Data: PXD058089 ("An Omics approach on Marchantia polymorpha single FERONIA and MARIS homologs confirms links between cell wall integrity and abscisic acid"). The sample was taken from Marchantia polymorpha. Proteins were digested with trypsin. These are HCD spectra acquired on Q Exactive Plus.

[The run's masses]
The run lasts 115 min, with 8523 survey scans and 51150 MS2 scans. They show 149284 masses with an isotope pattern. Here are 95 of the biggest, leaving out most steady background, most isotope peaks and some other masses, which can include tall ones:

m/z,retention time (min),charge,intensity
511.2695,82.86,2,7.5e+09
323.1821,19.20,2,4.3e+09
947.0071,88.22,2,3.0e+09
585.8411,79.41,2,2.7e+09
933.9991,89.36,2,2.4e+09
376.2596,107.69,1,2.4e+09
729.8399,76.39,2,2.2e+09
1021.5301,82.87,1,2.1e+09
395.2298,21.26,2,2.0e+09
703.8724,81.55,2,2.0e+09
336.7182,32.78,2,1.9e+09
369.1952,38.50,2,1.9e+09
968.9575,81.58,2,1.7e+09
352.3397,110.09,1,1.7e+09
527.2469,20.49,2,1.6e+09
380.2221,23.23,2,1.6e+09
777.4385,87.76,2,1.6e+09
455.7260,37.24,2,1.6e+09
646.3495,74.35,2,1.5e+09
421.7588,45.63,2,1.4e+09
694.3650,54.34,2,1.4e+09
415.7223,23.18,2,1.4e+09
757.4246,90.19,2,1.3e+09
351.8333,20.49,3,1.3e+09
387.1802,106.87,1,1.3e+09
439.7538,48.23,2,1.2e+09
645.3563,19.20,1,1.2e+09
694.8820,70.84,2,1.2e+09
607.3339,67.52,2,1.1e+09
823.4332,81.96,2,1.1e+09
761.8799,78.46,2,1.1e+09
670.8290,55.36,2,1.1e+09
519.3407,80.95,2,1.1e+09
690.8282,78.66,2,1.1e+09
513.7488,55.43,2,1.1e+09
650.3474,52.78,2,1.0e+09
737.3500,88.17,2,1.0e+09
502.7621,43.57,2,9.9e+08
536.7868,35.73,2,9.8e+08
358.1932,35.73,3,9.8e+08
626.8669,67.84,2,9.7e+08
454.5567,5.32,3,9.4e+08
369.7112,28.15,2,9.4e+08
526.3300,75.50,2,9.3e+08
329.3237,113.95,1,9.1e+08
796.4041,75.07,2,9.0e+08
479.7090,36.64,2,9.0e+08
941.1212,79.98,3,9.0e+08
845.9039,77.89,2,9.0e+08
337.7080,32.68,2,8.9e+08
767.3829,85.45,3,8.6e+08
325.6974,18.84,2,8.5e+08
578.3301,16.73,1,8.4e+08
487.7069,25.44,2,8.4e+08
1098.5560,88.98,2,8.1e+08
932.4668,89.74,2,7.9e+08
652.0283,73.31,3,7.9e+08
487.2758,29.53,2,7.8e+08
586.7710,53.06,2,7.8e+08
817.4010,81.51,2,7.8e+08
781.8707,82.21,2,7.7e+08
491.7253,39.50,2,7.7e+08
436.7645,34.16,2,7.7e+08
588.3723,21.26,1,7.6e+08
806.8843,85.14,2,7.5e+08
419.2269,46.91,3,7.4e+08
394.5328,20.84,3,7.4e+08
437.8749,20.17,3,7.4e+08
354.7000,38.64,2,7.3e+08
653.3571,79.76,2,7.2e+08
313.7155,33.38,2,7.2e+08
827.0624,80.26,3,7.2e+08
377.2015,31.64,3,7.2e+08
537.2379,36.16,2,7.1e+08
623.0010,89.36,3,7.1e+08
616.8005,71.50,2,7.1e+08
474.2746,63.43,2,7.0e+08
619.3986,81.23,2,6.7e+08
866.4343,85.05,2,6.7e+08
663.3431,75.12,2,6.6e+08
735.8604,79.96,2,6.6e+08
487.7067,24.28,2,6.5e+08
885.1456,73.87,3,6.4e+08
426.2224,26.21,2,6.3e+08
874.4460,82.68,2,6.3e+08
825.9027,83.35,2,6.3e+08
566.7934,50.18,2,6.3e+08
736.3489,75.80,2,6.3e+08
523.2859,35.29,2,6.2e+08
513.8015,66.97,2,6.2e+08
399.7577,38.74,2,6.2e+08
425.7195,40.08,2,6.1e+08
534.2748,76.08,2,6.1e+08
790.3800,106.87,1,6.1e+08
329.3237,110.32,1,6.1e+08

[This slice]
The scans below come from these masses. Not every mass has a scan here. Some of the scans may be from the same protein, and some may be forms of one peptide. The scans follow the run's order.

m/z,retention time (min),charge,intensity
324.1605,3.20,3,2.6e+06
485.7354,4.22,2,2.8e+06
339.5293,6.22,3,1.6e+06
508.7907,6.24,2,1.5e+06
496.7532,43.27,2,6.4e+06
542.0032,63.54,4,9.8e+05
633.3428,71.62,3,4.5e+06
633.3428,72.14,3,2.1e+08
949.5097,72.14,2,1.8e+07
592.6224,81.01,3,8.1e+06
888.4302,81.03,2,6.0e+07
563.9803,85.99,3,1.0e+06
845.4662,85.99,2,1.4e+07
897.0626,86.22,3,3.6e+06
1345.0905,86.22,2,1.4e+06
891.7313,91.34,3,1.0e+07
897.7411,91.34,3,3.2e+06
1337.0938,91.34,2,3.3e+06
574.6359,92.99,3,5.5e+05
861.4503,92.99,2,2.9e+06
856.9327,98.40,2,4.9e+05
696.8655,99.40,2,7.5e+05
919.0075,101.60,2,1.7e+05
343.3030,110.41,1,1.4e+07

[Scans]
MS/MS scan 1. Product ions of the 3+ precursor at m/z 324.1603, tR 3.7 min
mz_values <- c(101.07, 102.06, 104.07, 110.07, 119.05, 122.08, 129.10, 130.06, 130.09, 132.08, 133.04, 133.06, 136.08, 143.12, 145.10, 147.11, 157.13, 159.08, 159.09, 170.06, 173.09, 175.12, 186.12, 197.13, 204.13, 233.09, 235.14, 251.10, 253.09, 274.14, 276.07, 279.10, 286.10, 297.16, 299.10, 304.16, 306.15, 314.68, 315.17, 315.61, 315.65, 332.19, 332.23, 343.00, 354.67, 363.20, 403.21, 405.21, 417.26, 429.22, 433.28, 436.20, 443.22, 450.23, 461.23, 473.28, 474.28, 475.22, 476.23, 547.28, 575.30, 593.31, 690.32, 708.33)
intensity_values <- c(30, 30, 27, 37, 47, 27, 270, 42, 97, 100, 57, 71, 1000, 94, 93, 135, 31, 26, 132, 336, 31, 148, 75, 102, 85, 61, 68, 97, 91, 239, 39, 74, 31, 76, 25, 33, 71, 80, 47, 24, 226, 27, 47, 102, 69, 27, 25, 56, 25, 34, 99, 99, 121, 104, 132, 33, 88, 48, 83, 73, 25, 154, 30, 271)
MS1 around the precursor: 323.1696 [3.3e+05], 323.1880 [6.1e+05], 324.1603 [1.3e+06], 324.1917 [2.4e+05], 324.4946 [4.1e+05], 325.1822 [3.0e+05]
ID: VYDC(+57.02)TGKK (prob. 0.98)
Source protein: allene-oxide cyclase (AXG93_517s1220, A0A176VJ53)
Peaks accounted for: y(1)-H2O at 129.10, y(1)-NH3 at 130.09, C(cam) immonium at 133.04, Y immonium at 136.08, y(1) at 147.11, a(2) at 235.14, y(5)^2 at 297.16, y(3) at 332.23, y(6)^2 at 354.67, y(4) at 433.28, y(7)^2 at 436.20, y(5)-H2O at 575.30, y(5) at 593.31, y(6)-H2O at 690.32, y(6) at 708.33

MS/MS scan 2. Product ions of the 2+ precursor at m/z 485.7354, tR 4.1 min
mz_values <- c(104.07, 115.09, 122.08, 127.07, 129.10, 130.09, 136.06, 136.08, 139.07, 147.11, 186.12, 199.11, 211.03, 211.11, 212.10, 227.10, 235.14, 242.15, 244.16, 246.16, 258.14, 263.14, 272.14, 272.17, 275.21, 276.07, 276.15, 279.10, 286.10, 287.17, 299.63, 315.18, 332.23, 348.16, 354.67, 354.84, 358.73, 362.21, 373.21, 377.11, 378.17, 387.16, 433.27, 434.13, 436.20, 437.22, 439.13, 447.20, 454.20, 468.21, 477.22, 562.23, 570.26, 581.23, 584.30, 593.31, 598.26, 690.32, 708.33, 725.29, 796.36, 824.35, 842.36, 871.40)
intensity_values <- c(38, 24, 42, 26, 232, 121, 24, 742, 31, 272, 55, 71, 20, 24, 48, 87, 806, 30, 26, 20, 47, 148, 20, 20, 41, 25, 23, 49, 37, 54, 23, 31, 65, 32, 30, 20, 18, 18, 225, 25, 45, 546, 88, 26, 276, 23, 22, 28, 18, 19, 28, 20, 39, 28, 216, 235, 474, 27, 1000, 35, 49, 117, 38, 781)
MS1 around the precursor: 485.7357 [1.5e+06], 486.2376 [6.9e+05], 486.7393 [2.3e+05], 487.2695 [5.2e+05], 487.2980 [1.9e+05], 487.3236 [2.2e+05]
Same neutral mass as scan 1, in a different charge state and at about the same time. The peaks in common include that scan's y(1), y(3), y(4), y(5), y(6), y(6)^2 and y(7)^2.
ID: VYDC(+57.02)TGKK (prob. 0.99)
Source protein: allene-oxide cyclase (AXG93_517s1220, A0A176VJ53)
Peaks accounted for: y(1)-H2O at 129.10, y(1)-NH3 at 130.09, Y immonium at 136.08, y(1) at 147.11, GK internal at 186.12, a(2) at 235.14, b(2) at 263.14, y(2) at 275.21, YD internal at 279.10, TGK internal at 287.17, y(3) at 332.23, y(6)^2 at 354.67, DC(+57.02)T internal at 377.11, b(3) at 378.17, y(4) at 433.27, DC(+57.02)TG internal at 434.13, y(7)^2 at 436.20, YDC(+57.02) internal at 439.13, C(+57.02)TGK internal at 447.20, precursor-NH3^2 at 477.22, y(5) at 593.31, y(6)-H2O at 690.32, y(6) at 708.33, y(7) at 871.40
Looks chimeric with: RDDPNPEK (2+, m/z 485.73): b(2) at 272.14, y(2) at 276.15, y(3) at 373.21, b(3) at 387.16, y(5) at 584.30, b(5) at 598.26, b(7) at 824.35

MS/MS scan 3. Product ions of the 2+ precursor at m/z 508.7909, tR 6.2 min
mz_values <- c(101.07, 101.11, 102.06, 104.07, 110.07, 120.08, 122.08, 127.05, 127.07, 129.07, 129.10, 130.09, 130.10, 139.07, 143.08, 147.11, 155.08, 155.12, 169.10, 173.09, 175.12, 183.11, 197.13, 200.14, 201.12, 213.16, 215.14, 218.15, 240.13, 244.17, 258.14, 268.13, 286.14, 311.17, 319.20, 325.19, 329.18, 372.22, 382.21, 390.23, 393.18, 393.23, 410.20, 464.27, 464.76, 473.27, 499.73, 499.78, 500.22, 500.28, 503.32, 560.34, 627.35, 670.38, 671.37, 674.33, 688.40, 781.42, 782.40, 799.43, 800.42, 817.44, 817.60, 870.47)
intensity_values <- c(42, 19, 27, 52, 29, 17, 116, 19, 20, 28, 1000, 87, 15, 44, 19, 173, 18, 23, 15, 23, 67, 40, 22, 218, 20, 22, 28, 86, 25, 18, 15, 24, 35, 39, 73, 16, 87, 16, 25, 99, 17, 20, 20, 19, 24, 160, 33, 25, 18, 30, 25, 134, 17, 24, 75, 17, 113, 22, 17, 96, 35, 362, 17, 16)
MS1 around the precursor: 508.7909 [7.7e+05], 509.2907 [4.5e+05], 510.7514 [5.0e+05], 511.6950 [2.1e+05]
ID: AKEQGIATAK (prob. 0.99)
Source protein: tRNA (guanine(9)-N(1))-methyltransferase (AXG93_1962s1330, A0A176WGK1)
Peaks accounted for: Q immonium at 101.07, K immonium at 101.11, E immonium at 102.06, y(1)-H2O at 129.10, y(1)-NH3 at 130.09, y(1) at 147.11, AT-H2O internal at 155.08, AT internal at 173.09, b(2)-NH3 at 183.11, b(2) at 200.14, y(2)-NH3 at 201.12, y(2) at 218.15, KE-H2O internal at 240.13, KE internal at 258.14, b(3)-H2O at 311.17, y(3) at 319.20, b(3) at 329.18, y(4)-H2O at 372.22, y(4) at 390.23, y(9)-H2O^2 at 464.27, y(9)-NH3^2 at 464.76, y(9)^2 at 473.27, precursor-H2O^2 at 499.78, precursor-NH3^2 at 500.28, y(5) at 503.32, y(6) at 560.34, b(6) at 627.35, y(7)-NH3 at 671.37, y(7) at 688.40, b(8)-H2O at 781.42, b(8)-NH3 at 782.40, b(8) at 799.43, y(8)-NH3 at 800.42, y(8) at 817.44, b(9) at 870.47

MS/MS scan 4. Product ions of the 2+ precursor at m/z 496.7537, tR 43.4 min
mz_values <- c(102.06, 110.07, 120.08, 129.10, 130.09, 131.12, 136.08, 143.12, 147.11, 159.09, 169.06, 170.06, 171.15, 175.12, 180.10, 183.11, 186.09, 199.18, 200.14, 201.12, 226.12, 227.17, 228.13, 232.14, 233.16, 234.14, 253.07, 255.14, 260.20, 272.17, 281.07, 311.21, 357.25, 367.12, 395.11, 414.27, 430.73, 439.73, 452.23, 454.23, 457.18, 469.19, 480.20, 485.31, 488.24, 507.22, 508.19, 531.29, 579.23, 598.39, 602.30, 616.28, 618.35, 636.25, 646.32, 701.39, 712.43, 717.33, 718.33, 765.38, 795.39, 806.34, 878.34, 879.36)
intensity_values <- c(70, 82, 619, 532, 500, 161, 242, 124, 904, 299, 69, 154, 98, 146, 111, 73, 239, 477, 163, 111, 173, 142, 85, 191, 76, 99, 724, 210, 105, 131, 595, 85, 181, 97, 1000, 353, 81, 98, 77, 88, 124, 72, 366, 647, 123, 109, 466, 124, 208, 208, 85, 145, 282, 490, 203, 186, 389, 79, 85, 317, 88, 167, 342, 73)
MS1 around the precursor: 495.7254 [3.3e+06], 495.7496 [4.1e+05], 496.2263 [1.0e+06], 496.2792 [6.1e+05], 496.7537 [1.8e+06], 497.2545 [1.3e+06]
ID: C(+39.99)HNIAGPLK (prob. 0.75)
Source protein: allene-oxide cyclase (AXG93_517s1220, A0A176VJ53), if the peptide is right
Peaks accounted for: H immonium at 110.07, y(1)-H2O at 129.10, y(1)-NH3 at 130.09, y(1) at 147.11, NI-CO internal at 200.14, AGP internal at 226.12, NI internal at 228.13, a(2) at 253.07, y(2) at 260.20, b(2) at 281.07, y(3) at 357.25, a(3) at 367.12, b(3) at 395.11, y(4) at 414.27, a(4) at 480.20, y(5) at 485.31, precursor-NH3^2 at 488.24, b(4) at 508.19, b(5) at 579.23, y(6) at 598.39, b(6) at 636.25, y(7) at 712.43

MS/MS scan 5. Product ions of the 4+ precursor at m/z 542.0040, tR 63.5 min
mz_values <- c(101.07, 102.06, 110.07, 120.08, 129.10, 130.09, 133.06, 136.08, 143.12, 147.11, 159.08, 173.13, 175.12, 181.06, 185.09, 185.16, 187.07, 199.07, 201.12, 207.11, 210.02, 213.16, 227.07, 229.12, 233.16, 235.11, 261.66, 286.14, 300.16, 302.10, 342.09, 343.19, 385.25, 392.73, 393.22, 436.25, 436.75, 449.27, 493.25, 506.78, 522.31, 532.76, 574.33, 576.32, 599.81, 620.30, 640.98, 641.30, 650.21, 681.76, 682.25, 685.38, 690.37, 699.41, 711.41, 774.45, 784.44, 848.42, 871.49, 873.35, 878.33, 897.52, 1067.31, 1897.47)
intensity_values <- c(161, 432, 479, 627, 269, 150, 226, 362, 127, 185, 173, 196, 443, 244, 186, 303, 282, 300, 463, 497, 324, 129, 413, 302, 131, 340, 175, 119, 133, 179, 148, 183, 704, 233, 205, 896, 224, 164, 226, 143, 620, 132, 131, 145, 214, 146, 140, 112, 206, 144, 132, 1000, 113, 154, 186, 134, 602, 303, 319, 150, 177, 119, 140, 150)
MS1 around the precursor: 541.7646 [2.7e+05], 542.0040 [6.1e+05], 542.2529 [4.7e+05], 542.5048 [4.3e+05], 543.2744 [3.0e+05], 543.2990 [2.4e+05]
ID: EDDGNHVEADADIVYHPIR (prob. 0.99)
Source protein: Uncharacterized protein (Mp_6g04440, A0AAF6BNG1)
Peaks accounted for: a(1) at 102.06, H immonium at 110.07, Y immonium at 136.08, AD-CO internal at 159.08, y(1) at 175.12, IV-CO internal at 185.16, AD internal at 187.07, VE-CO internal at 201.12, IV internal at 213.16, b(2)-H2O at 227.07, VE internal at 229.12, y(4)^2 at 261.66, VEA internal at 300.16, DAD internal at 302.10, b(3)-H2O at 342.09, y(5)^2 at 343.19, y(3) at 385.25, y(6)^2 at 392.73, y(7)^2 at 449.27, y(8)^2 at 506.78, y(4) at 522.31, y(10)^2 at 599.81, y(17)^3 at 640.98, b(6)-H2O at 650.21, y(5) at 685.38, y(6) at 784.44, b(8)-H2O at 878.33, y(7) at 897.52

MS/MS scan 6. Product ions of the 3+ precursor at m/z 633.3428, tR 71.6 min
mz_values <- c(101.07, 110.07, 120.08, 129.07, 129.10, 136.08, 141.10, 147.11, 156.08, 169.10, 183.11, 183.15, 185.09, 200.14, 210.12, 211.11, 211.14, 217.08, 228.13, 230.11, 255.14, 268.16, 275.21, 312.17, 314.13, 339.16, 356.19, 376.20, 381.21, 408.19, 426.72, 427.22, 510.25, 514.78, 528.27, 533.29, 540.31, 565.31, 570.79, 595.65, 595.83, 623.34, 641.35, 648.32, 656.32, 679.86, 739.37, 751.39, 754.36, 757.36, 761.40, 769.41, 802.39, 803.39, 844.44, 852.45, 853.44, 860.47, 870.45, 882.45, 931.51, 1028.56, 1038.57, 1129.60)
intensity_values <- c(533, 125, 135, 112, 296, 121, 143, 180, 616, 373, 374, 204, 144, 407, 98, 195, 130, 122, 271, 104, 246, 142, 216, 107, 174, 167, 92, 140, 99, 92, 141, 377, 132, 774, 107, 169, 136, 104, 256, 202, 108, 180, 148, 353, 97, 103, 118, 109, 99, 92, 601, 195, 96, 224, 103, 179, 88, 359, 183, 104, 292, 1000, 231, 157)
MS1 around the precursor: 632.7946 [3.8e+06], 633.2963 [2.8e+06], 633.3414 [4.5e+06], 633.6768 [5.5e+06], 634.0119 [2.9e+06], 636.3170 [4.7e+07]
ID: LPSELTQTPAVLDEEKK (prob. 0.95)
Source protein: allene-oxide cyclase (AXG93_517s1220, A0A176VJ53)
Peaks accounted for: Q immonium at 101.07, y(1)-H2O at 129.10, PA-CO internal at 141.10, y(1) at 147.11, PA internal at 169.10, a(2) at 183.15, PS internal at 185.09, b(2) at 211.14, SE internal at 217.08, TQ internal at 230.11, PAV internal at 268.16, y(2) at 275.21, PSE internal at 314.13, y(6)^2 at 381.21, b(4) at 427.22, y(9)^2 at 514.78, PSELT internal at 528.27, y(4) at 533.29, b(5) at 540.31, y(10)^2 at 565.31, y(16)^3 at 595.65, b(6)-H2O at 623.34, b(6) at 641.35, y(5) at 648.32, PSELTQ internal at 656.32, y(12)^2 at 679.86, b(7)-H2O at 751.39, y(6) at 761.40, b(7) at 769.41, y(15)^2 at 844.44, b(8)-H2O at 852.45, b(8)-NH3 at 853.44, y(7) at 860.47, b(8) at 870.45, y(8) at 931.51, y(9) at 1028.56, y(10) at 1129.60

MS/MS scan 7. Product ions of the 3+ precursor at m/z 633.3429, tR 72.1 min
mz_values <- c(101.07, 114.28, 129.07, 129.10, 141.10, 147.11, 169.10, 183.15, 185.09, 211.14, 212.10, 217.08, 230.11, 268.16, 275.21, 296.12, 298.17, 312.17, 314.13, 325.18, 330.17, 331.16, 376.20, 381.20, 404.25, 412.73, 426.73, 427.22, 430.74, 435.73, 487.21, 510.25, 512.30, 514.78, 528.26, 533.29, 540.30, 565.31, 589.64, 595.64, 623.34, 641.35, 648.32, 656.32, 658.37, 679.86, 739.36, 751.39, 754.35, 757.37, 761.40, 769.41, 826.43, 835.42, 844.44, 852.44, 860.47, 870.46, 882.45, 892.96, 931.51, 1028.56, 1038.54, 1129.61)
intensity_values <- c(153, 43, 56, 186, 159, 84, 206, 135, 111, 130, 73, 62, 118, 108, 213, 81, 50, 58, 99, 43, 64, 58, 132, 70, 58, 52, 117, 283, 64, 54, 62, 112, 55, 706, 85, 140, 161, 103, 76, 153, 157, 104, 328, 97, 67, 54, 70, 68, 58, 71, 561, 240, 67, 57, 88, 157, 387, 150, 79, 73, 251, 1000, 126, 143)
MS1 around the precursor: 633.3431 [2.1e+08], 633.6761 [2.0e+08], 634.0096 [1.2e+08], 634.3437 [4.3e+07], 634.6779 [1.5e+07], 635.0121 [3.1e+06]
Same precursor as scan 6. Shared peaks include scan 6's y(8), y(9), y(9)^2, y(10), y(10)^2, y(12)^2, y(15)^2 and y(16)^3.
ID: LPSELTQTPAVLDEEKK (prob. 0.99)
Source protein: allene-oxide cyclase (AXG93_517s1220, A0A176VJ53)
Peaks accounted for: Q immonium at 101.07, y(1)-H2O at 129.10, PA-CO internal at 141.10, y(1) at 147.11, PA internal at 169.10, a(2) at 183.15, PS internal at 185.09, b(2) at 211.14, TQ-H2O internal at 212.10, SE internal at 217.08, TQ internal at 230.11, PAV internal at 268.16, y(2) at 275.21, PSE-H2O internal at 296.12, b(3) at 298.17, PSE internal at 314.13, SEL internal at 330.17, TQT internal at 331.16, y(6)^2 at 381.20, y(3) at 404.25, b(4) at 427.22, y(7)^2 at 430.74, LDEE internal at 487.21, a(5) at 512.30, y(9)^2 at 514.78, PSELT internal at 528.26, y(4) at 533.29, b(5) at 540.30, y(10)^2 at 565.31, y(16)^3 at 595.64, b(6)-H2O at 623.34, b(6) at 641.35, y(5) at 648.32, PSELTQ internal at 656.32, y(12)^2 at 679.86, b(7)-H2O at 751.39, y(6) at 761.40, b(7) at 769.41, y(15)-H2O^2 at 835.42, y(15)^2 at 844.44, b(8)-H2O at 852.44, y(7) at 860.47, b(8) at 870.46, y(16)^2 at 892.96, y(8) at 931.51, y(9) at 1028.56, b(10) at 1038.54, y(10) at 1129.61

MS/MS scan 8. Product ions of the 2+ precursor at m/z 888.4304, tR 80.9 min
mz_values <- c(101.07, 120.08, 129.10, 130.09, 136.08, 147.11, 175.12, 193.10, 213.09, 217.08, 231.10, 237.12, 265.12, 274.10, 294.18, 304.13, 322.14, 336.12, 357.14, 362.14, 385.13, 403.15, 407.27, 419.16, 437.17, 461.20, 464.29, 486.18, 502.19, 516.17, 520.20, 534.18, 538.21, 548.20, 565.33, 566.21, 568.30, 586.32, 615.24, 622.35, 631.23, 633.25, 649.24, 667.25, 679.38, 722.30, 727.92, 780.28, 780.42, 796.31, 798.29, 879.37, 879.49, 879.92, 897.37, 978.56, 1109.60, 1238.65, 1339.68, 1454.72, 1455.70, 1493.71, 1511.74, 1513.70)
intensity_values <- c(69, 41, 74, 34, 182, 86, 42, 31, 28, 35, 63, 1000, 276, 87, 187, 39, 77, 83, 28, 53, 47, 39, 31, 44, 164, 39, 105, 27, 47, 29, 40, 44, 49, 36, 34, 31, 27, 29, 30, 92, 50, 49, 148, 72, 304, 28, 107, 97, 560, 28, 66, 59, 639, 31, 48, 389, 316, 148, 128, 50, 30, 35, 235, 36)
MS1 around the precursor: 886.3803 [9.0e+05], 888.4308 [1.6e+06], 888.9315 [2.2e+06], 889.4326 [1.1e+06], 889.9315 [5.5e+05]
ID: TYGDTEMVVTGGTGIFK (prob. 0.99)
Source protein: allene-oxide cyclase (AXG93_517s1220, A0A176VJ53)
Peaks accounted for: F immonium at 120.08, y(1)-H2O at 129.10, y(1)-NH3 at 130.09, Y immonium at 136.08, y(1) at 147.11, TE-H2O internal at 213.09, DT internal at 217.08, TE internal at 231.10, a(2) at 237.12, b(2) at 265.12, GDT internal at 274.10, y(2) at 294.18, b(3)-H2O at 304.13, b(3) at 322.14, YGD internal at 336.12, TEM internal at 362.14, GDTE internal at 403.15, y(3) at 407.27, b(4)-H2O at 419.16, b(4) at 437.17, TEMV internal at 461.20, y(4) at 464.29, b(5)-H2O at 520.20, b(5) at 538.21, y(5) at 565.33, y(6) at 622.35, b(6)-H2O at 649.24, b(6) at 667.25, y(7) at 679.38, b(7)-H2O at 780.28, y(8) at 780.42, b(7) at 798.29, y(9) at 879.49, precursor-NH3^2 at 879.92, b(8) at 897.37, y(10) at 978.56, y(11) at 1109.60, y(12) at 1238.65, y(13) at 1339.68, y(14) at 1454.72, y(15) at 1511.74

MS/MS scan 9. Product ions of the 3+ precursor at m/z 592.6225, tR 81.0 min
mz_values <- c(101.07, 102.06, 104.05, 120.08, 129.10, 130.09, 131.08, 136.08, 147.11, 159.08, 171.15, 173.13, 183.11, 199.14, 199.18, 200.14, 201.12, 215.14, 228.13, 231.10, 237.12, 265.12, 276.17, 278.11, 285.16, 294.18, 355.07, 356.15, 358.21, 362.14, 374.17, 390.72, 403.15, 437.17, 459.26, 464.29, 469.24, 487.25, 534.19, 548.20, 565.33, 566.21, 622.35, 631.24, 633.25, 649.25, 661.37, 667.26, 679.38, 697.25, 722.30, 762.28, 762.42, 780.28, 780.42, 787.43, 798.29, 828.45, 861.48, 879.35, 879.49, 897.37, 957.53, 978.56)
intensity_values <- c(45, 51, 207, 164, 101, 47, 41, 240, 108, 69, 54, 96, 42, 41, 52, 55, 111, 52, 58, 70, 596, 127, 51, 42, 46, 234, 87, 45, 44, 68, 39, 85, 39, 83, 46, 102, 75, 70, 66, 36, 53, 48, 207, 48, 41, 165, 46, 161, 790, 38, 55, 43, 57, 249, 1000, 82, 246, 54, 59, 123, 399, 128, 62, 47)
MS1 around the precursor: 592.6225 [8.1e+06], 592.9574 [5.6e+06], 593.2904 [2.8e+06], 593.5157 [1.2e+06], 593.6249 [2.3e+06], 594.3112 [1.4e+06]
The same neutral mass as scan 8, in a different charge state and at about the same time. The peaks in common include that scan's y(2), y(4), y(5), y(6), y(7), y(8), y(9) and y(10).
ID: TYGDTEMVVTGGTGIFK (prob. 0.99)
Source protein: allene-oxide cyclase (AXG93_517s1220, A0A176VJ53)
Peaks accounted for: E immonium at 102.06, M immonium at 104.05, F immonium at 120.08, y(1)-H2O at 129.10, y(1)-NH3 at 130.09, TG-CO internal at 131.08, Y immonium at 136.08, y(1) at 147.11, TG internal at 159.08, VV-CO internal at 171.15, VT-CO internal at 173.13, VT-H2O internal at 183.11, VV internal at 199.14, VT internal at 201.12, TE internal at 231.10, a(2) at 237.12, b(2) at 265.12, y(2)-H2O at 276.17, y(2) at 294.18, TEM internal at 362.14, y(8)^2 at 390.72, GDTE internal at 403.15, b(4) at 437.17, y(4) at 464.29, y(5) at 565.33, y(6) at 622.35, b(6)-H2O at 649.25, y(7)-H2O at 661.37, b(6) at 667.26, y(7) at 679.38, y(8)-H2O at 762.42, b(7)-H2O at 780.28, y(8) at 780.42, b(7) at 798.29, y(9)-H2O at 861.48, b(8)-H2O at 879.35, y(9) at 879.49, b(8) at 897.37, y(10) at 978.56

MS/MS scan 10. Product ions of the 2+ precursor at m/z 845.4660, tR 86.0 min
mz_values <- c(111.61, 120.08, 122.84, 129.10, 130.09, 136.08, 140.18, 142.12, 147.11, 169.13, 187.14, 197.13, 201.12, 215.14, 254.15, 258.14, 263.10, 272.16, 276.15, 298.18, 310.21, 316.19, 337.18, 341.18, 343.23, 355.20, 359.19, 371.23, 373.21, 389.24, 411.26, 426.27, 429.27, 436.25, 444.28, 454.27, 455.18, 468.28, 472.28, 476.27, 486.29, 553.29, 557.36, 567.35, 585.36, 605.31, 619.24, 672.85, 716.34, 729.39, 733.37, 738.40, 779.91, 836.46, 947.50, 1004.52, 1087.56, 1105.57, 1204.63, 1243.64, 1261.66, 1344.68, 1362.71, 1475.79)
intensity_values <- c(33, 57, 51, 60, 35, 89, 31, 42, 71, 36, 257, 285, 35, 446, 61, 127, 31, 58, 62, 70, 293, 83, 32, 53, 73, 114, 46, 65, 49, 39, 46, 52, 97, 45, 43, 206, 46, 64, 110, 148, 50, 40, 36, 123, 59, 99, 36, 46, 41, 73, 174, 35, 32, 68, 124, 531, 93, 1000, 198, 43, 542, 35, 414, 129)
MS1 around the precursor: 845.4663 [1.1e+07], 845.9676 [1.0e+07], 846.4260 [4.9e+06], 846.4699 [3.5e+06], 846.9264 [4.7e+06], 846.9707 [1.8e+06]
ID: ITLTGVTGTIQESLEK (prob. 0.99)
Source protein: tRNA (guanine(9)-N(1))-methyltransferase (AXG93_1962s1330, A0A176WGK1)
Peaks accounted for: y(1)-H2O at 129.10, y(1)-NH3 at 130.09, y(1) at 147.11, a(2) at 187.14, b(2)-H2O at 197.13, VT internal at 201.12, b(2) at 215.14, y(2)-H2O at 258.14, y(2) at 276.15, TLT-H2O internal at 298.18, b(3)-H2O at 310.21, TLT internal at 316.19, TGVT internal at 359.19, y(3)-H2O at 371.23, TLTG internal at 373.21, y(3) at 389.24, b(4)-H2O at 411.26, b(4) at 429.27, b(5)-H2O at 468.28, y(4) at 476.27, b(5) at 486.29, y(10)^2 at 553.29, a(6) at 557.36, b(6)-H2O at 567.35, b(6) at 585.36, y(5) at 605.31, y(13)-H2O^2 at 672.85, y(6)-NH3 at 716.34, y(14)-H2O^2 at 729.39, y(6) at 733.37, y(14)^2 at 738.40, y(15)-H2O^2 at 779.91, precursor-H2O^2 at 836.46, y(8) at 947.50, y(9) at 1004.52, y(10)-H2O at 1087.56, y(10) at 1105.57, y(11) at 1204.63, y(12)-H2O at 1243.64, y(12) at 1261.66, y(13)-H2O at 1344.68, y(13) at 1362.71, y(14) at 1475.79

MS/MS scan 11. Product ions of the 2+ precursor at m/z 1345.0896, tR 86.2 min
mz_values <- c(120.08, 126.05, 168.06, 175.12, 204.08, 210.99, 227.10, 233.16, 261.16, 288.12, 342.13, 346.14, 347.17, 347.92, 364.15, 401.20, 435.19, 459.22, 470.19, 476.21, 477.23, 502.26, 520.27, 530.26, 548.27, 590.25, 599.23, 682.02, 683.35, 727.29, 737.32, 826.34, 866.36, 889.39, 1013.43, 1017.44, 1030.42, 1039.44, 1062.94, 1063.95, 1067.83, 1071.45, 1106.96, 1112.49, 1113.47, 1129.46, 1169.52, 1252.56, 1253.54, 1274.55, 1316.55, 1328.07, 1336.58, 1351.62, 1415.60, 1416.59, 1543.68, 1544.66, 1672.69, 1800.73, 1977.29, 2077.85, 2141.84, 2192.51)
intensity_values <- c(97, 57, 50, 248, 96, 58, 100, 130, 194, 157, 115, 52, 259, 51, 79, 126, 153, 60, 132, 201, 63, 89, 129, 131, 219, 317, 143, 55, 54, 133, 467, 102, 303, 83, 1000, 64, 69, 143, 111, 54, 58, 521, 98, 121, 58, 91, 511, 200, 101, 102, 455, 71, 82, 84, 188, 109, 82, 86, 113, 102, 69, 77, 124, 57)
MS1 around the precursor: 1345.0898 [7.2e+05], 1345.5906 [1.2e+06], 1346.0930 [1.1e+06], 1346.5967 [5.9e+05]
ID: LFTDAPEDQEQVM(+15.99)GVFEFNEGDR (prob. 0.99)
Source protein: allene-oxide cyclase (AXG93_517s1220, A0A176VJ53)
Peaks accounted for: F immonium at 120.08, y(1) at 175.12, PE internal at 227.10, a(2) at 233.16, b(2) at 261.16, TDA internal at 288.12, PED internal at 342.13, FTD-H2O internal at 346.14, y(3) at 347.17, FTD internal at 364.15, FTDA internal at 435.19, b(4)-H2O at 459.22, PEDQ internal at 470.19, y(4) at 476.21, b(4) at 477.23, a(5) at 520.27, b(5)-H2O at 530.26, b(5) at 548.27, y(5) at 590.25, PEDQE internal at 599.23, PEDQEQ internal at 727.29, y(6) at 737.32, y(7) at 866.36, b(8) at 889.39, y(8) at 1013.43, b(9) at 1017.44, y(18)-NH3^2 at 1062.94, y(18)^2 at 1071.45, y(19)^2 at 1106.96, y(9) at 1112.49, b(10)-NH3 at 1129.46, y(10) at 1169.52, y(11)-CH4SO at 1252.56, b(11) at 1274.55, y(11) at 1316.55, precursor-NH3^2 at 1336.58, y(12)-CH4SO at 1351.62, y(13) at 1543.68

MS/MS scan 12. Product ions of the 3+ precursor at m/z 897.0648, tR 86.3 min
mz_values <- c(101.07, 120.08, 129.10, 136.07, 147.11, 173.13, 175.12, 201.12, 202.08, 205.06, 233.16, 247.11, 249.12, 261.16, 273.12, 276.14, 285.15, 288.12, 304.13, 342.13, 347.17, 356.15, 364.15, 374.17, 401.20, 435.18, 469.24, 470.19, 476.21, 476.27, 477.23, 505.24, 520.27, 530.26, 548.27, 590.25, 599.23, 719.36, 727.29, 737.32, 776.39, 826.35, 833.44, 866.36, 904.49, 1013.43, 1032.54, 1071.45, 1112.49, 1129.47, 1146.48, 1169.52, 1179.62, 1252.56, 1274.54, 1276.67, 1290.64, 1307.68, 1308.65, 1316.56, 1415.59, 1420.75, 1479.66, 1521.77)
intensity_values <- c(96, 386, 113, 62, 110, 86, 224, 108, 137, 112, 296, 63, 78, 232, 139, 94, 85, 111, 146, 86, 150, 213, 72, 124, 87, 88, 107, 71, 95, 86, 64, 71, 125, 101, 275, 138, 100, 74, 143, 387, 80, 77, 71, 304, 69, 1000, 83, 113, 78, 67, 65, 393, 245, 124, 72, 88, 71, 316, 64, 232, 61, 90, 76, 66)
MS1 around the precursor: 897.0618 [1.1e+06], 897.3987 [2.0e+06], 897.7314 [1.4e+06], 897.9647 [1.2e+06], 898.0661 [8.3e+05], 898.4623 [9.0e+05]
Same neutral mass as scan 11, at another charge and at about the same time. Shared peaks include that scan's y(5), y(6), y(7), y(8), y(9), y(10), y(11) and y(18)^2.
ID: LFTDAPEDQEQVM(+15.99)GVFEFNEGDR (prob. 0.99)
Source protein: allene-oxide cyclase (AXG93_517s1220, A0A176VJ53)
Peaks accounted for: Q immonium at 101.07, F immonium at 120.08, y(1) at 175.12, M(+15.99)G internal at 205.06, a(2) at 233.16, VM(+15.99) internal at 247.11, FT internal at 249.12, b(2) at 261.16, y(2)-NH3 at 273.12, TDA internal at 288.12, VM(+15.99)G internal at 304.13, PED internal at 342.13, y(3) at 347.17, FTD internal at 364.15, FTDA internal at 435.18, PEDQ internal at 470.19, y(4) at 476.21, b(4) at 477.23, a(5) at 520.27, b(5)-H2O at 530.26, b(5) at 548.27, y(5) at 590.25, PEDQE internal at 599.23, PEDQEQ internal at 727.29, y(6) at 737.32, y(7) at 866.36, y(8) at 1013.43, y(18)^2 at 1071.45, y(9) at 1112.49, b(10)-NH3 at 1129.47, b(10) at 1146.48, y(10) at 1169.52, b(11) at 1274.54, y(11) at 1316.56

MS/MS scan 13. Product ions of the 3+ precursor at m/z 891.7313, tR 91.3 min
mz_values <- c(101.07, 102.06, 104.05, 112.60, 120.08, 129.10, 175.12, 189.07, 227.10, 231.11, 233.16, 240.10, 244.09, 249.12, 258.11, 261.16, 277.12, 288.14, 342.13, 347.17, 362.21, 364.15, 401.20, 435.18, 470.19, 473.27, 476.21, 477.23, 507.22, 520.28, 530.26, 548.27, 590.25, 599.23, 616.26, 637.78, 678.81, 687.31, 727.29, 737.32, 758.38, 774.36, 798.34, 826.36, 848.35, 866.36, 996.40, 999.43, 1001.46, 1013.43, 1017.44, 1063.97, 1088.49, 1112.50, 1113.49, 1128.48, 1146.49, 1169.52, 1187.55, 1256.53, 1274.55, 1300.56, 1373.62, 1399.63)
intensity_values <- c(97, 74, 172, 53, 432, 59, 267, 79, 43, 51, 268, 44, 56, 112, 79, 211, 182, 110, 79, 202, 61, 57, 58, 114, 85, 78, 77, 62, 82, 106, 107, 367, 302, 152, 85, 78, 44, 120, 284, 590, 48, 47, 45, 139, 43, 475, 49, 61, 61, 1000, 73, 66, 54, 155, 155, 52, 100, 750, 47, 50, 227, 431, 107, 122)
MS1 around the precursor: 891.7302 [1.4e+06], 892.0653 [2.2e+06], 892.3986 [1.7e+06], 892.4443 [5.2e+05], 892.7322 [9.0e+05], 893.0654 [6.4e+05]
Relative to scan 11, this peptide measures about 15.99 Da lighter. The peaks in common include scan 11's y(3), y(4), y(5), y(6), y(7), y(8), y(9) and y(10). Shifted by that mass: that scan's y(11) to 1300.56.
ID: LFTDAPEDQEQVMGVFEFNEGDR (prob. 0.99)
Source protein: allene-oxide cyclase (AXG93_517s1220, A0A176VJ53)
Peaks accounted for: Q immonium at 101.07, E immonium at 102.06, M immonium at 104.05, F immonium at 120.08, y(1) at 175.12, MG internal at 189.07, PE internal at 227.10, VM internal at 231.11, a(2) at 233.16, QE-H2O internal at 240.10, DQ internal at 244.09, FT internal at 249.12, QE internal at 258.11, b(2) at 261.16, FE internal at 277.12, PED internal at 342.13, y(3) at 347.17, b(3) at 362.21, FTD internal at 364.15, FTDA internal at 435.18, PEDQ internal at 470.19, y(4) at 476.21, b(4) at 477.23, y(8)^2 at 507.22, a(5) at 520.28, b(5)-H2O at 530.26, b(5) at 548.27, y(5) at 590.25, PEDQE internal at 599.23, PEDQEQ internal at 727.29, y(6) at 737.32, b(7) at 774.36, y(7)-H2O at 848.35, y(7) at 866.36, y(8)-NH3 at 996.40, b(9)-H2O at 999.43, y(8) at 1013.43, b(9) at 1017.44, y(9) at 1112.50, b(10)-H2O at 1128.48, b(10) at 1146.49, y(10) at 1169.52, b(11)-H2O at 1256.53, b(11) at 1274.55, y(11) at 1300.56, b(12) at 1373.62, y(12) at 1399.63

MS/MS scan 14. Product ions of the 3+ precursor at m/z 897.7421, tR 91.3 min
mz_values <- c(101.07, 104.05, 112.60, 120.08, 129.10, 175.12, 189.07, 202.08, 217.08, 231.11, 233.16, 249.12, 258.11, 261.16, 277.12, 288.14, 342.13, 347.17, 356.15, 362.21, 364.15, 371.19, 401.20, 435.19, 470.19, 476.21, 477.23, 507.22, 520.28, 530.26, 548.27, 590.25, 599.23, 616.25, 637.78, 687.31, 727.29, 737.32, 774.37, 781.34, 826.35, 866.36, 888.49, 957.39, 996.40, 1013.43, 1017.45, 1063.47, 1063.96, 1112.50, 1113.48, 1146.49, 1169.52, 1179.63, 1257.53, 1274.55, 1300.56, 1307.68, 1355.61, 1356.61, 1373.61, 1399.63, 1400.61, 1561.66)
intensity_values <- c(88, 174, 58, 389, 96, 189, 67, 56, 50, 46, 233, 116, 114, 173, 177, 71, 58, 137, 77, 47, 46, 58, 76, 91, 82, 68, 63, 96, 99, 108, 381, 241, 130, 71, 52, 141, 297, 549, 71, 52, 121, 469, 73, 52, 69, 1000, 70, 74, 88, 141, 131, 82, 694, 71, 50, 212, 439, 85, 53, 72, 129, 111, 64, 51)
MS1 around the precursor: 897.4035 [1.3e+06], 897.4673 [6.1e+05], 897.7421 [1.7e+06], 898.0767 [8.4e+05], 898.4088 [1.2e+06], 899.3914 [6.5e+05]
ID: LFTDAPEDQEQVM(+15.99)GVFEFNEGDR with an M+2 precursor (prob. 0.90)
Source protein: allene-oxide cyclase (AXG93_517s1220, A0A176VJ53)
Peaks accounted for: Q immonium at 101.07, M immonium at 104.05, F immonium at 120.08, y(1) at 175.12, TD internal at 217.08, FT-H2O internal at 231.11, a(2) at 233.16, FT internal at 249.12, QE internal at 258.11, b(2) at 261.16, FE internal at 277.12, PED internal at 342.13, y(3) at 347.17, b(3) at 362.21, FTD internal at 364.15, FTDA internal at 435.19, PEDQ internal at 470.19, y(4) at 476.21, b(4) at 477.23, y(8)^2 at 507.22, a(5) at 520.28, b(5)-H2O at 530.26, b(5) at 548.27, y(5) at 590.25, PEDQE internal at 599.23, PEDQEQ internal at 727.29, y(6) at 737.32, b(7) at 774.37, y(7) at 866.36, y(8)-NH3 at 996.40, y(8) at 1013.43, b(9) at 1017.45, y(9) at 1112.50, b(10) at 1146.49, y(10) at 1169.52, b(11)-NH3 at 1257.53, b(11) at 1274.55, b(12)-H2O at 1355.61, b(12)-H2O isotope at 1356.61, b(12) at 1373.61

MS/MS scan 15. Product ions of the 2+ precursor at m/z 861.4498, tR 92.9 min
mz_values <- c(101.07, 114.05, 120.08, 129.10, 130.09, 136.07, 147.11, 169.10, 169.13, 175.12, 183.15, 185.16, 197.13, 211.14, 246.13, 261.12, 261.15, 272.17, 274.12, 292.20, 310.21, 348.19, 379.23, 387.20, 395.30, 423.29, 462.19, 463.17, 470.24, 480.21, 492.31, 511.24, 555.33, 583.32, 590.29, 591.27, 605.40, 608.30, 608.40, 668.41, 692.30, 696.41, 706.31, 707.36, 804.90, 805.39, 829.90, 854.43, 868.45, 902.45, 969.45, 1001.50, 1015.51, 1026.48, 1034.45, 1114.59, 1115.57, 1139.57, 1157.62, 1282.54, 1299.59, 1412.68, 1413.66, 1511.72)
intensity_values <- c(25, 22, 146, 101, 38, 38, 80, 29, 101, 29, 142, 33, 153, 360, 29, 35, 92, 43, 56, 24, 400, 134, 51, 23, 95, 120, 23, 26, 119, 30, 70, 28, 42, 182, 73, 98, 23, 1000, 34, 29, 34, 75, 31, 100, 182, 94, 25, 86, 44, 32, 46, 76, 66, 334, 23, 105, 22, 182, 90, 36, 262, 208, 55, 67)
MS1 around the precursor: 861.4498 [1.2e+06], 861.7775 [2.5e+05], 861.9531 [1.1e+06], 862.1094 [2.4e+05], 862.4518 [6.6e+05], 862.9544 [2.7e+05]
ID: LPVLC(+57.02)IGDFVPYSNK (prob. 0.99)
Source protein: allene-oxide cyclase (AXG93_517s1220, A0A176VJ53)
Peaks accounted for: F immonium at 120.08, y(1)-H2O at 129.10, y(1)-NH3 at 130.09, Y immonium at 136.07, y(1) at 147.11, PV-CO internal at 169.13, a(2) at 183.15, PV internal at 197.13, b(2) at 211.14, LC(+57.02)-CO internal at 246.13, PY internal at 261.12, y(2) at 261.15, LC(+57.02) internal at 274.12, b(3)-H2O at 292.20, b(3) at 310.21, y(3) at 348.19, LC(+57.02)I internal at 387.20, a(4) at 395.30, b(4) at 423.29, PVLC(+57.02) internal at 470.24, a(5) at 555.33, b(5) at 583.32, y(5)-H2O at 590.29, y(5)-NH3 at 591.27, y(5) at 608.30, a(6) at 668.41, b(6) at 696.41, y(6) at 707.36, y(14)^2 at 804.90, y(7) at 854.43, b(8) at 868.45, y(8) at 969.45, b(9) at 1015.51, y(9) at 1026.48, b(10) at 1114.59, y(10) at 1139.57, y(11) at 1299.59, y(12) at 1412.68

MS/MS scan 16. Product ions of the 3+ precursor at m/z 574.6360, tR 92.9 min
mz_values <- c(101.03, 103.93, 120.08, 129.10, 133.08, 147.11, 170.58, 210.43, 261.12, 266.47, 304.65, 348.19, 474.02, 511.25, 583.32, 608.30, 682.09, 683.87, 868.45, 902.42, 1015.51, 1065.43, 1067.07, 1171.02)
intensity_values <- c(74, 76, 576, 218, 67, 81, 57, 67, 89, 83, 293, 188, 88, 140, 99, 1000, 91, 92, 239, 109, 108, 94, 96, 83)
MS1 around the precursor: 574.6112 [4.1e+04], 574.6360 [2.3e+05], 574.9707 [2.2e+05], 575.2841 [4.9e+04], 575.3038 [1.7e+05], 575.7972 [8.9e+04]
The same neutral mass as scan 15, in a different charge state and at about the same time. The peaks in common include scan 15's b(5), b(8), b(9), y(1), y(3) and y(5).
ID: LPVLC(+57.02)IGDFVPYSNK (prob. 0.99)
Source protein: allene-oxide cyclase (AXG93_517s1220, A0A176VJ53)
Peaks accounted for: F immonium at 120.08, y(1)-H2O at 129.10, y(1) at 147.11, PY internal at 261.12, y(5)^2 at 304.65, y(3) at 348.19, y(4) at 511.25, b(5) at 583.32, y(5) at 608.30, b(8) at 868.45, b(9) at 1015.51

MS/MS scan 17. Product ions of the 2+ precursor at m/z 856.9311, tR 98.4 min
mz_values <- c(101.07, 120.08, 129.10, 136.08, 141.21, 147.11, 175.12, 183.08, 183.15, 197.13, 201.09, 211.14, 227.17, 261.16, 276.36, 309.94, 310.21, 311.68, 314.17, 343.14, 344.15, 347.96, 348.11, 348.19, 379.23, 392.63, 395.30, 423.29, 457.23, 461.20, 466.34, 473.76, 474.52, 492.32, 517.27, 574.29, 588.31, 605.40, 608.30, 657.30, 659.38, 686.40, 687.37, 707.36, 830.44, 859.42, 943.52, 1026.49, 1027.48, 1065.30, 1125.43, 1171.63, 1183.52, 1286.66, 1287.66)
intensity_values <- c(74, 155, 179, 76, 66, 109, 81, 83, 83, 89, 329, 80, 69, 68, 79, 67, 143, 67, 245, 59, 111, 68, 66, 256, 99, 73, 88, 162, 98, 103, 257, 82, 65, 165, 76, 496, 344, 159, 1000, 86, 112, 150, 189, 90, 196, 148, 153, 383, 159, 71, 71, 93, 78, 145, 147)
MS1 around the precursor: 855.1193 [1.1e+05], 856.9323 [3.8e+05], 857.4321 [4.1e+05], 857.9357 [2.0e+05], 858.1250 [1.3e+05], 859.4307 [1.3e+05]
Against scan 15, this peptide measures about 9.04 Da lighter. The peaks in common include that scan's b(2), b(3), b(4), y(1), y(2), y(3), y(5) and y(9). Moved by the same mass: scan 15's b(5) to 574.29, b(6) to 687.37, b(8) to 859.42.
ID: LPVLC(+47.98)IGDFVPYSNK (prob. 0.90)
Source protein: allene-oxide cyclase (AXG93_517s1220, A0A176VJ53)
Peaks accounted for: F immonium at 120.08, y(1)-H2O at 129.10, Y immonium at 136.08, y(1) at 147.11, a(2) at 183.15, PV internal at 197.13, b(2) at 211.14, y(2) at 261.16, b(3) at 310.21, y(3) at 348.19, a(4) at 395.30, b(4) at 423.29, PVLC(+47.98) internal at 461.20, b(5) at 574.29, y(5) at 608.30, a(6) at 659.38, b(6) at 687.37, b(8) at 859.42, y(9) at 1026.49

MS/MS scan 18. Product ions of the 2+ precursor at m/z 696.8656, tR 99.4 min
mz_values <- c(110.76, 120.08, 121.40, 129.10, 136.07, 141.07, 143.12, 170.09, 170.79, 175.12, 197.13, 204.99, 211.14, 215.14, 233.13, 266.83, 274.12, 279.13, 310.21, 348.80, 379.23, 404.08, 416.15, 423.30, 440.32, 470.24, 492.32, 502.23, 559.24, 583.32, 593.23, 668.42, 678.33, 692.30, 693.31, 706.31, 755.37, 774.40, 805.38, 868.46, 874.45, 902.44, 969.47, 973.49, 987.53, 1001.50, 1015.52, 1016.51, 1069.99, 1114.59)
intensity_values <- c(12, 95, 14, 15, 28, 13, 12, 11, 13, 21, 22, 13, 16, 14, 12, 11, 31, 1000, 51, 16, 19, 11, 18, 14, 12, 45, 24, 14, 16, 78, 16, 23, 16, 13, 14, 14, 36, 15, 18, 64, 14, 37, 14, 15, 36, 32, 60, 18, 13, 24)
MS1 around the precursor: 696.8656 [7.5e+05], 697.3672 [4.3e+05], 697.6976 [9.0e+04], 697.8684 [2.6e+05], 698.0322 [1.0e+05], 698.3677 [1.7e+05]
Relative to scan 15, the neutral mass is about 329.17 Da lighter. The peaks in common include scan 15's b(2), b(3), b(4), b(5), b(8), b(9) and b(10). Moved by the same mass: that scan's y(5) to 279.13 (y(2) here).
ID: LPVLC(+57.02)IGDFVPY (prob. 0.99)
Source protein: allene-oxide cyclase (AXG93_517s1220, A0A176VJ53)
Peaks accounted for: F immonium at 120.08, Y immonium at 136.07, PV internal at 197.13, b(2) at 211.14, LC(+57.02) internal at 274.12, y(2) at 279.13, b(3) at 310.21, b(4) at 423.30, PVLC(+57.02) internal at 470.24, b(5) at 583.32, b(8) at 868.46, a(9) at 987.53, b(9) at 1015.52, b(10) at 1114.59

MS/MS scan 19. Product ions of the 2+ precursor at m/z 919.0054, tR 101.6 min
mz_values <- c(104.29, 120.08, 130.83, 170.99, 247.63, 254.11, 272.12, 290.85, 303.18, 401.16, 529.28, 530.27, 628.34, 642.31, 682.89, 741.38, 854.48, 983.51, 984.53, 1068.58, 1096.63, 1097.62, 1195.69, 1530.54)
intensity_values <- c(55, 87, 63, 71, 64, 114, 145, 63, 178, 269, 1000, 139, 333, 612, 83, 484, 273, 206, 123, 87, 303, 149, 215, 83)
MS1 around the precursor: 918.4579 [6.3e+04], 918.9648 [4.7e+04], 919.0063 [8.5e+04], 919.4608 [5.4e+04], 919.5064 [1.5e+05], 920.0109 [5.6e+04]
ID: (+42.01)-ASAEQLVLELIVPEQR (prob. 0.99)
Source protein: Uncharacterized protein (Mp_7g18270, A0AAF6C119)
Peaks accounted for: b(3)-H2O at 254.11, b(3) at 272.12, y(2) at 303.18, b(4) at 401.16, y(4) at 529.28, y(5) at 628.34, b(6) at 642.31, b(7) at 741.38, b(9) at 983.51, y(9) at 1096.63, y(10) at 1195.69

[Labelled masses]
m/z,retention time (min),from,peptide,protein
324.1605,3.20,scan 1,VYDC(+57.02)TGKK,allene-oxide cyclase (A0A176VJ53)
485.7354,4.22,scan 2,VYDC(+57.02)TGKK,allene-oxide cyclase (A0A176VJ53)
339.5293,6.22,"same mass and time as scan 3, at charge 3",AKEQGIATAK,tRNA (guanine(9)-N(1))-methyltransferase (A0A176WGK1)
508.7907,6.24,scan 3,AKEQGIATAK,tRNA (guanine(9)-N(1))-methyltransferase (A0A176WGK1)
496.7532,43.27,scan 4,C(+39.99)HNIAGPLK (uncertain),"allene-oxide cyclase (A0A176VJ53), if the peptide is right"
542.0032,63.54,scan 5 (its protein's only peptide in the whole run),EDDGNHVEADADIVYHPIR,Uncharacterized protein (A0AAF6BNG1) (rests on one peptide)
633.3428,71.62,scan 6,LPSELTQTPAVLDEEKK,allene-oxide cyclase (A0A176VJ53)
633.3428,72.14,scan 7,LPSELTQTPAVLDEEKK,allene-oxide cyclase (A0A176VJ53)
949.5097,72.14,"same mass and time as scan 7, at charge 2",LPSELTQTPAVLDEEKK,allene-oxide cyclase (A0A176VJ53)
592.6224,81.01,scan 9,TYGDTEMVVTGGTGIFK,allene-oxide cyclase (A0A176VJ53)
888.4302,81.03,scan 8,TYGDTEMVVTGGTGIFK,allene-oxide cyclase (A0A176VJ53)
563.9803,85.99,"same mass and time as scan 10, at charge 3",ITLTGVTGTIQESLEK,tRNA (guanine(9)-N(1))-methyltransferase (A0A176WGK1)
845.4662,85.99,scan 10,ITLTGVTGTIQESLEK,tRNA (guanine(9)-N(1))-methyltransferase (A0A176WGK1)
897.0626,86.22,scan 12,LFTDAPEDQEQVM(+15.99)GVFEFNEGDR,allene-oxide cyclase (A0A176VJ53)
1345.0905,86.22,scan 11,LFTDAPEDQEQVM(+15.99)GVFEFNEGDR,allene-oxide cyclase (A0A176VJ53)
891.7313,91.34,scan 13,LFTDAPEDQEQVMGVFEFNEGDR,allene-oxide cyclase (A0A176VJ53)
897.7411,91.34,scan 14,LFTDAPEDQEQVM(+15.99)GVFEFNEGDR with an M+2 precursor,allene-oxide cyclase (A0A176VJ53)
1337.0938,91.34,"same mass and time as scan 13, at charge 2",LFTDAPEDQEQVMGVFEFNEGDR,allene-oxide cyclase (A0A176VJ53)
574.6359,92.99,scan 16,LPVLC(+57.02)IGDFVPYSNK,allene-oxide cyclase (A0A176VJ53)
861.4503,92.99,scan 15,LPVLC(+57.02)IGDFVPYSNK,allene-oxide cyclase (A0A176VJ53)
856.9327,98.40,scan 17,LPVLC(+47.98)IGDFVPYSNK,allene-oxide cyclase (A0A176VJ53)
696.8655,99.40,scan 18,LPVLC(+57.02)IGDFVPY,allene-oxide cyclase (A0A176VJ53)
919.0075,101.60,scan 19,(+42.01)-ASAEQLVLELIVPEQR,Uncharacterized protein (A0AAF6C119)
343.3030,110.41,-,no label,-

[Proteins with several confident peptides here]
- Scans 1, 2, 6, 7, 8, 9, 11, 12, 13, 14, 15, 16, 17 and 18: 6 peptides of allene-oxide cyclase (AXG93_517s1220, A0A176VJ53). These scans cover residues 192-214, 226-248, 293-309 and 338-354 of its 367 residues. Scan 4 may belong here too.
- Scans 3 and 10: 2 peptides of tRNA (guanine(9)-N(1))-methyltransferase (AXG93_1962s1330, A0A176WGK1). These scans cover residues 230-245 and 311-320 of its 383 residues.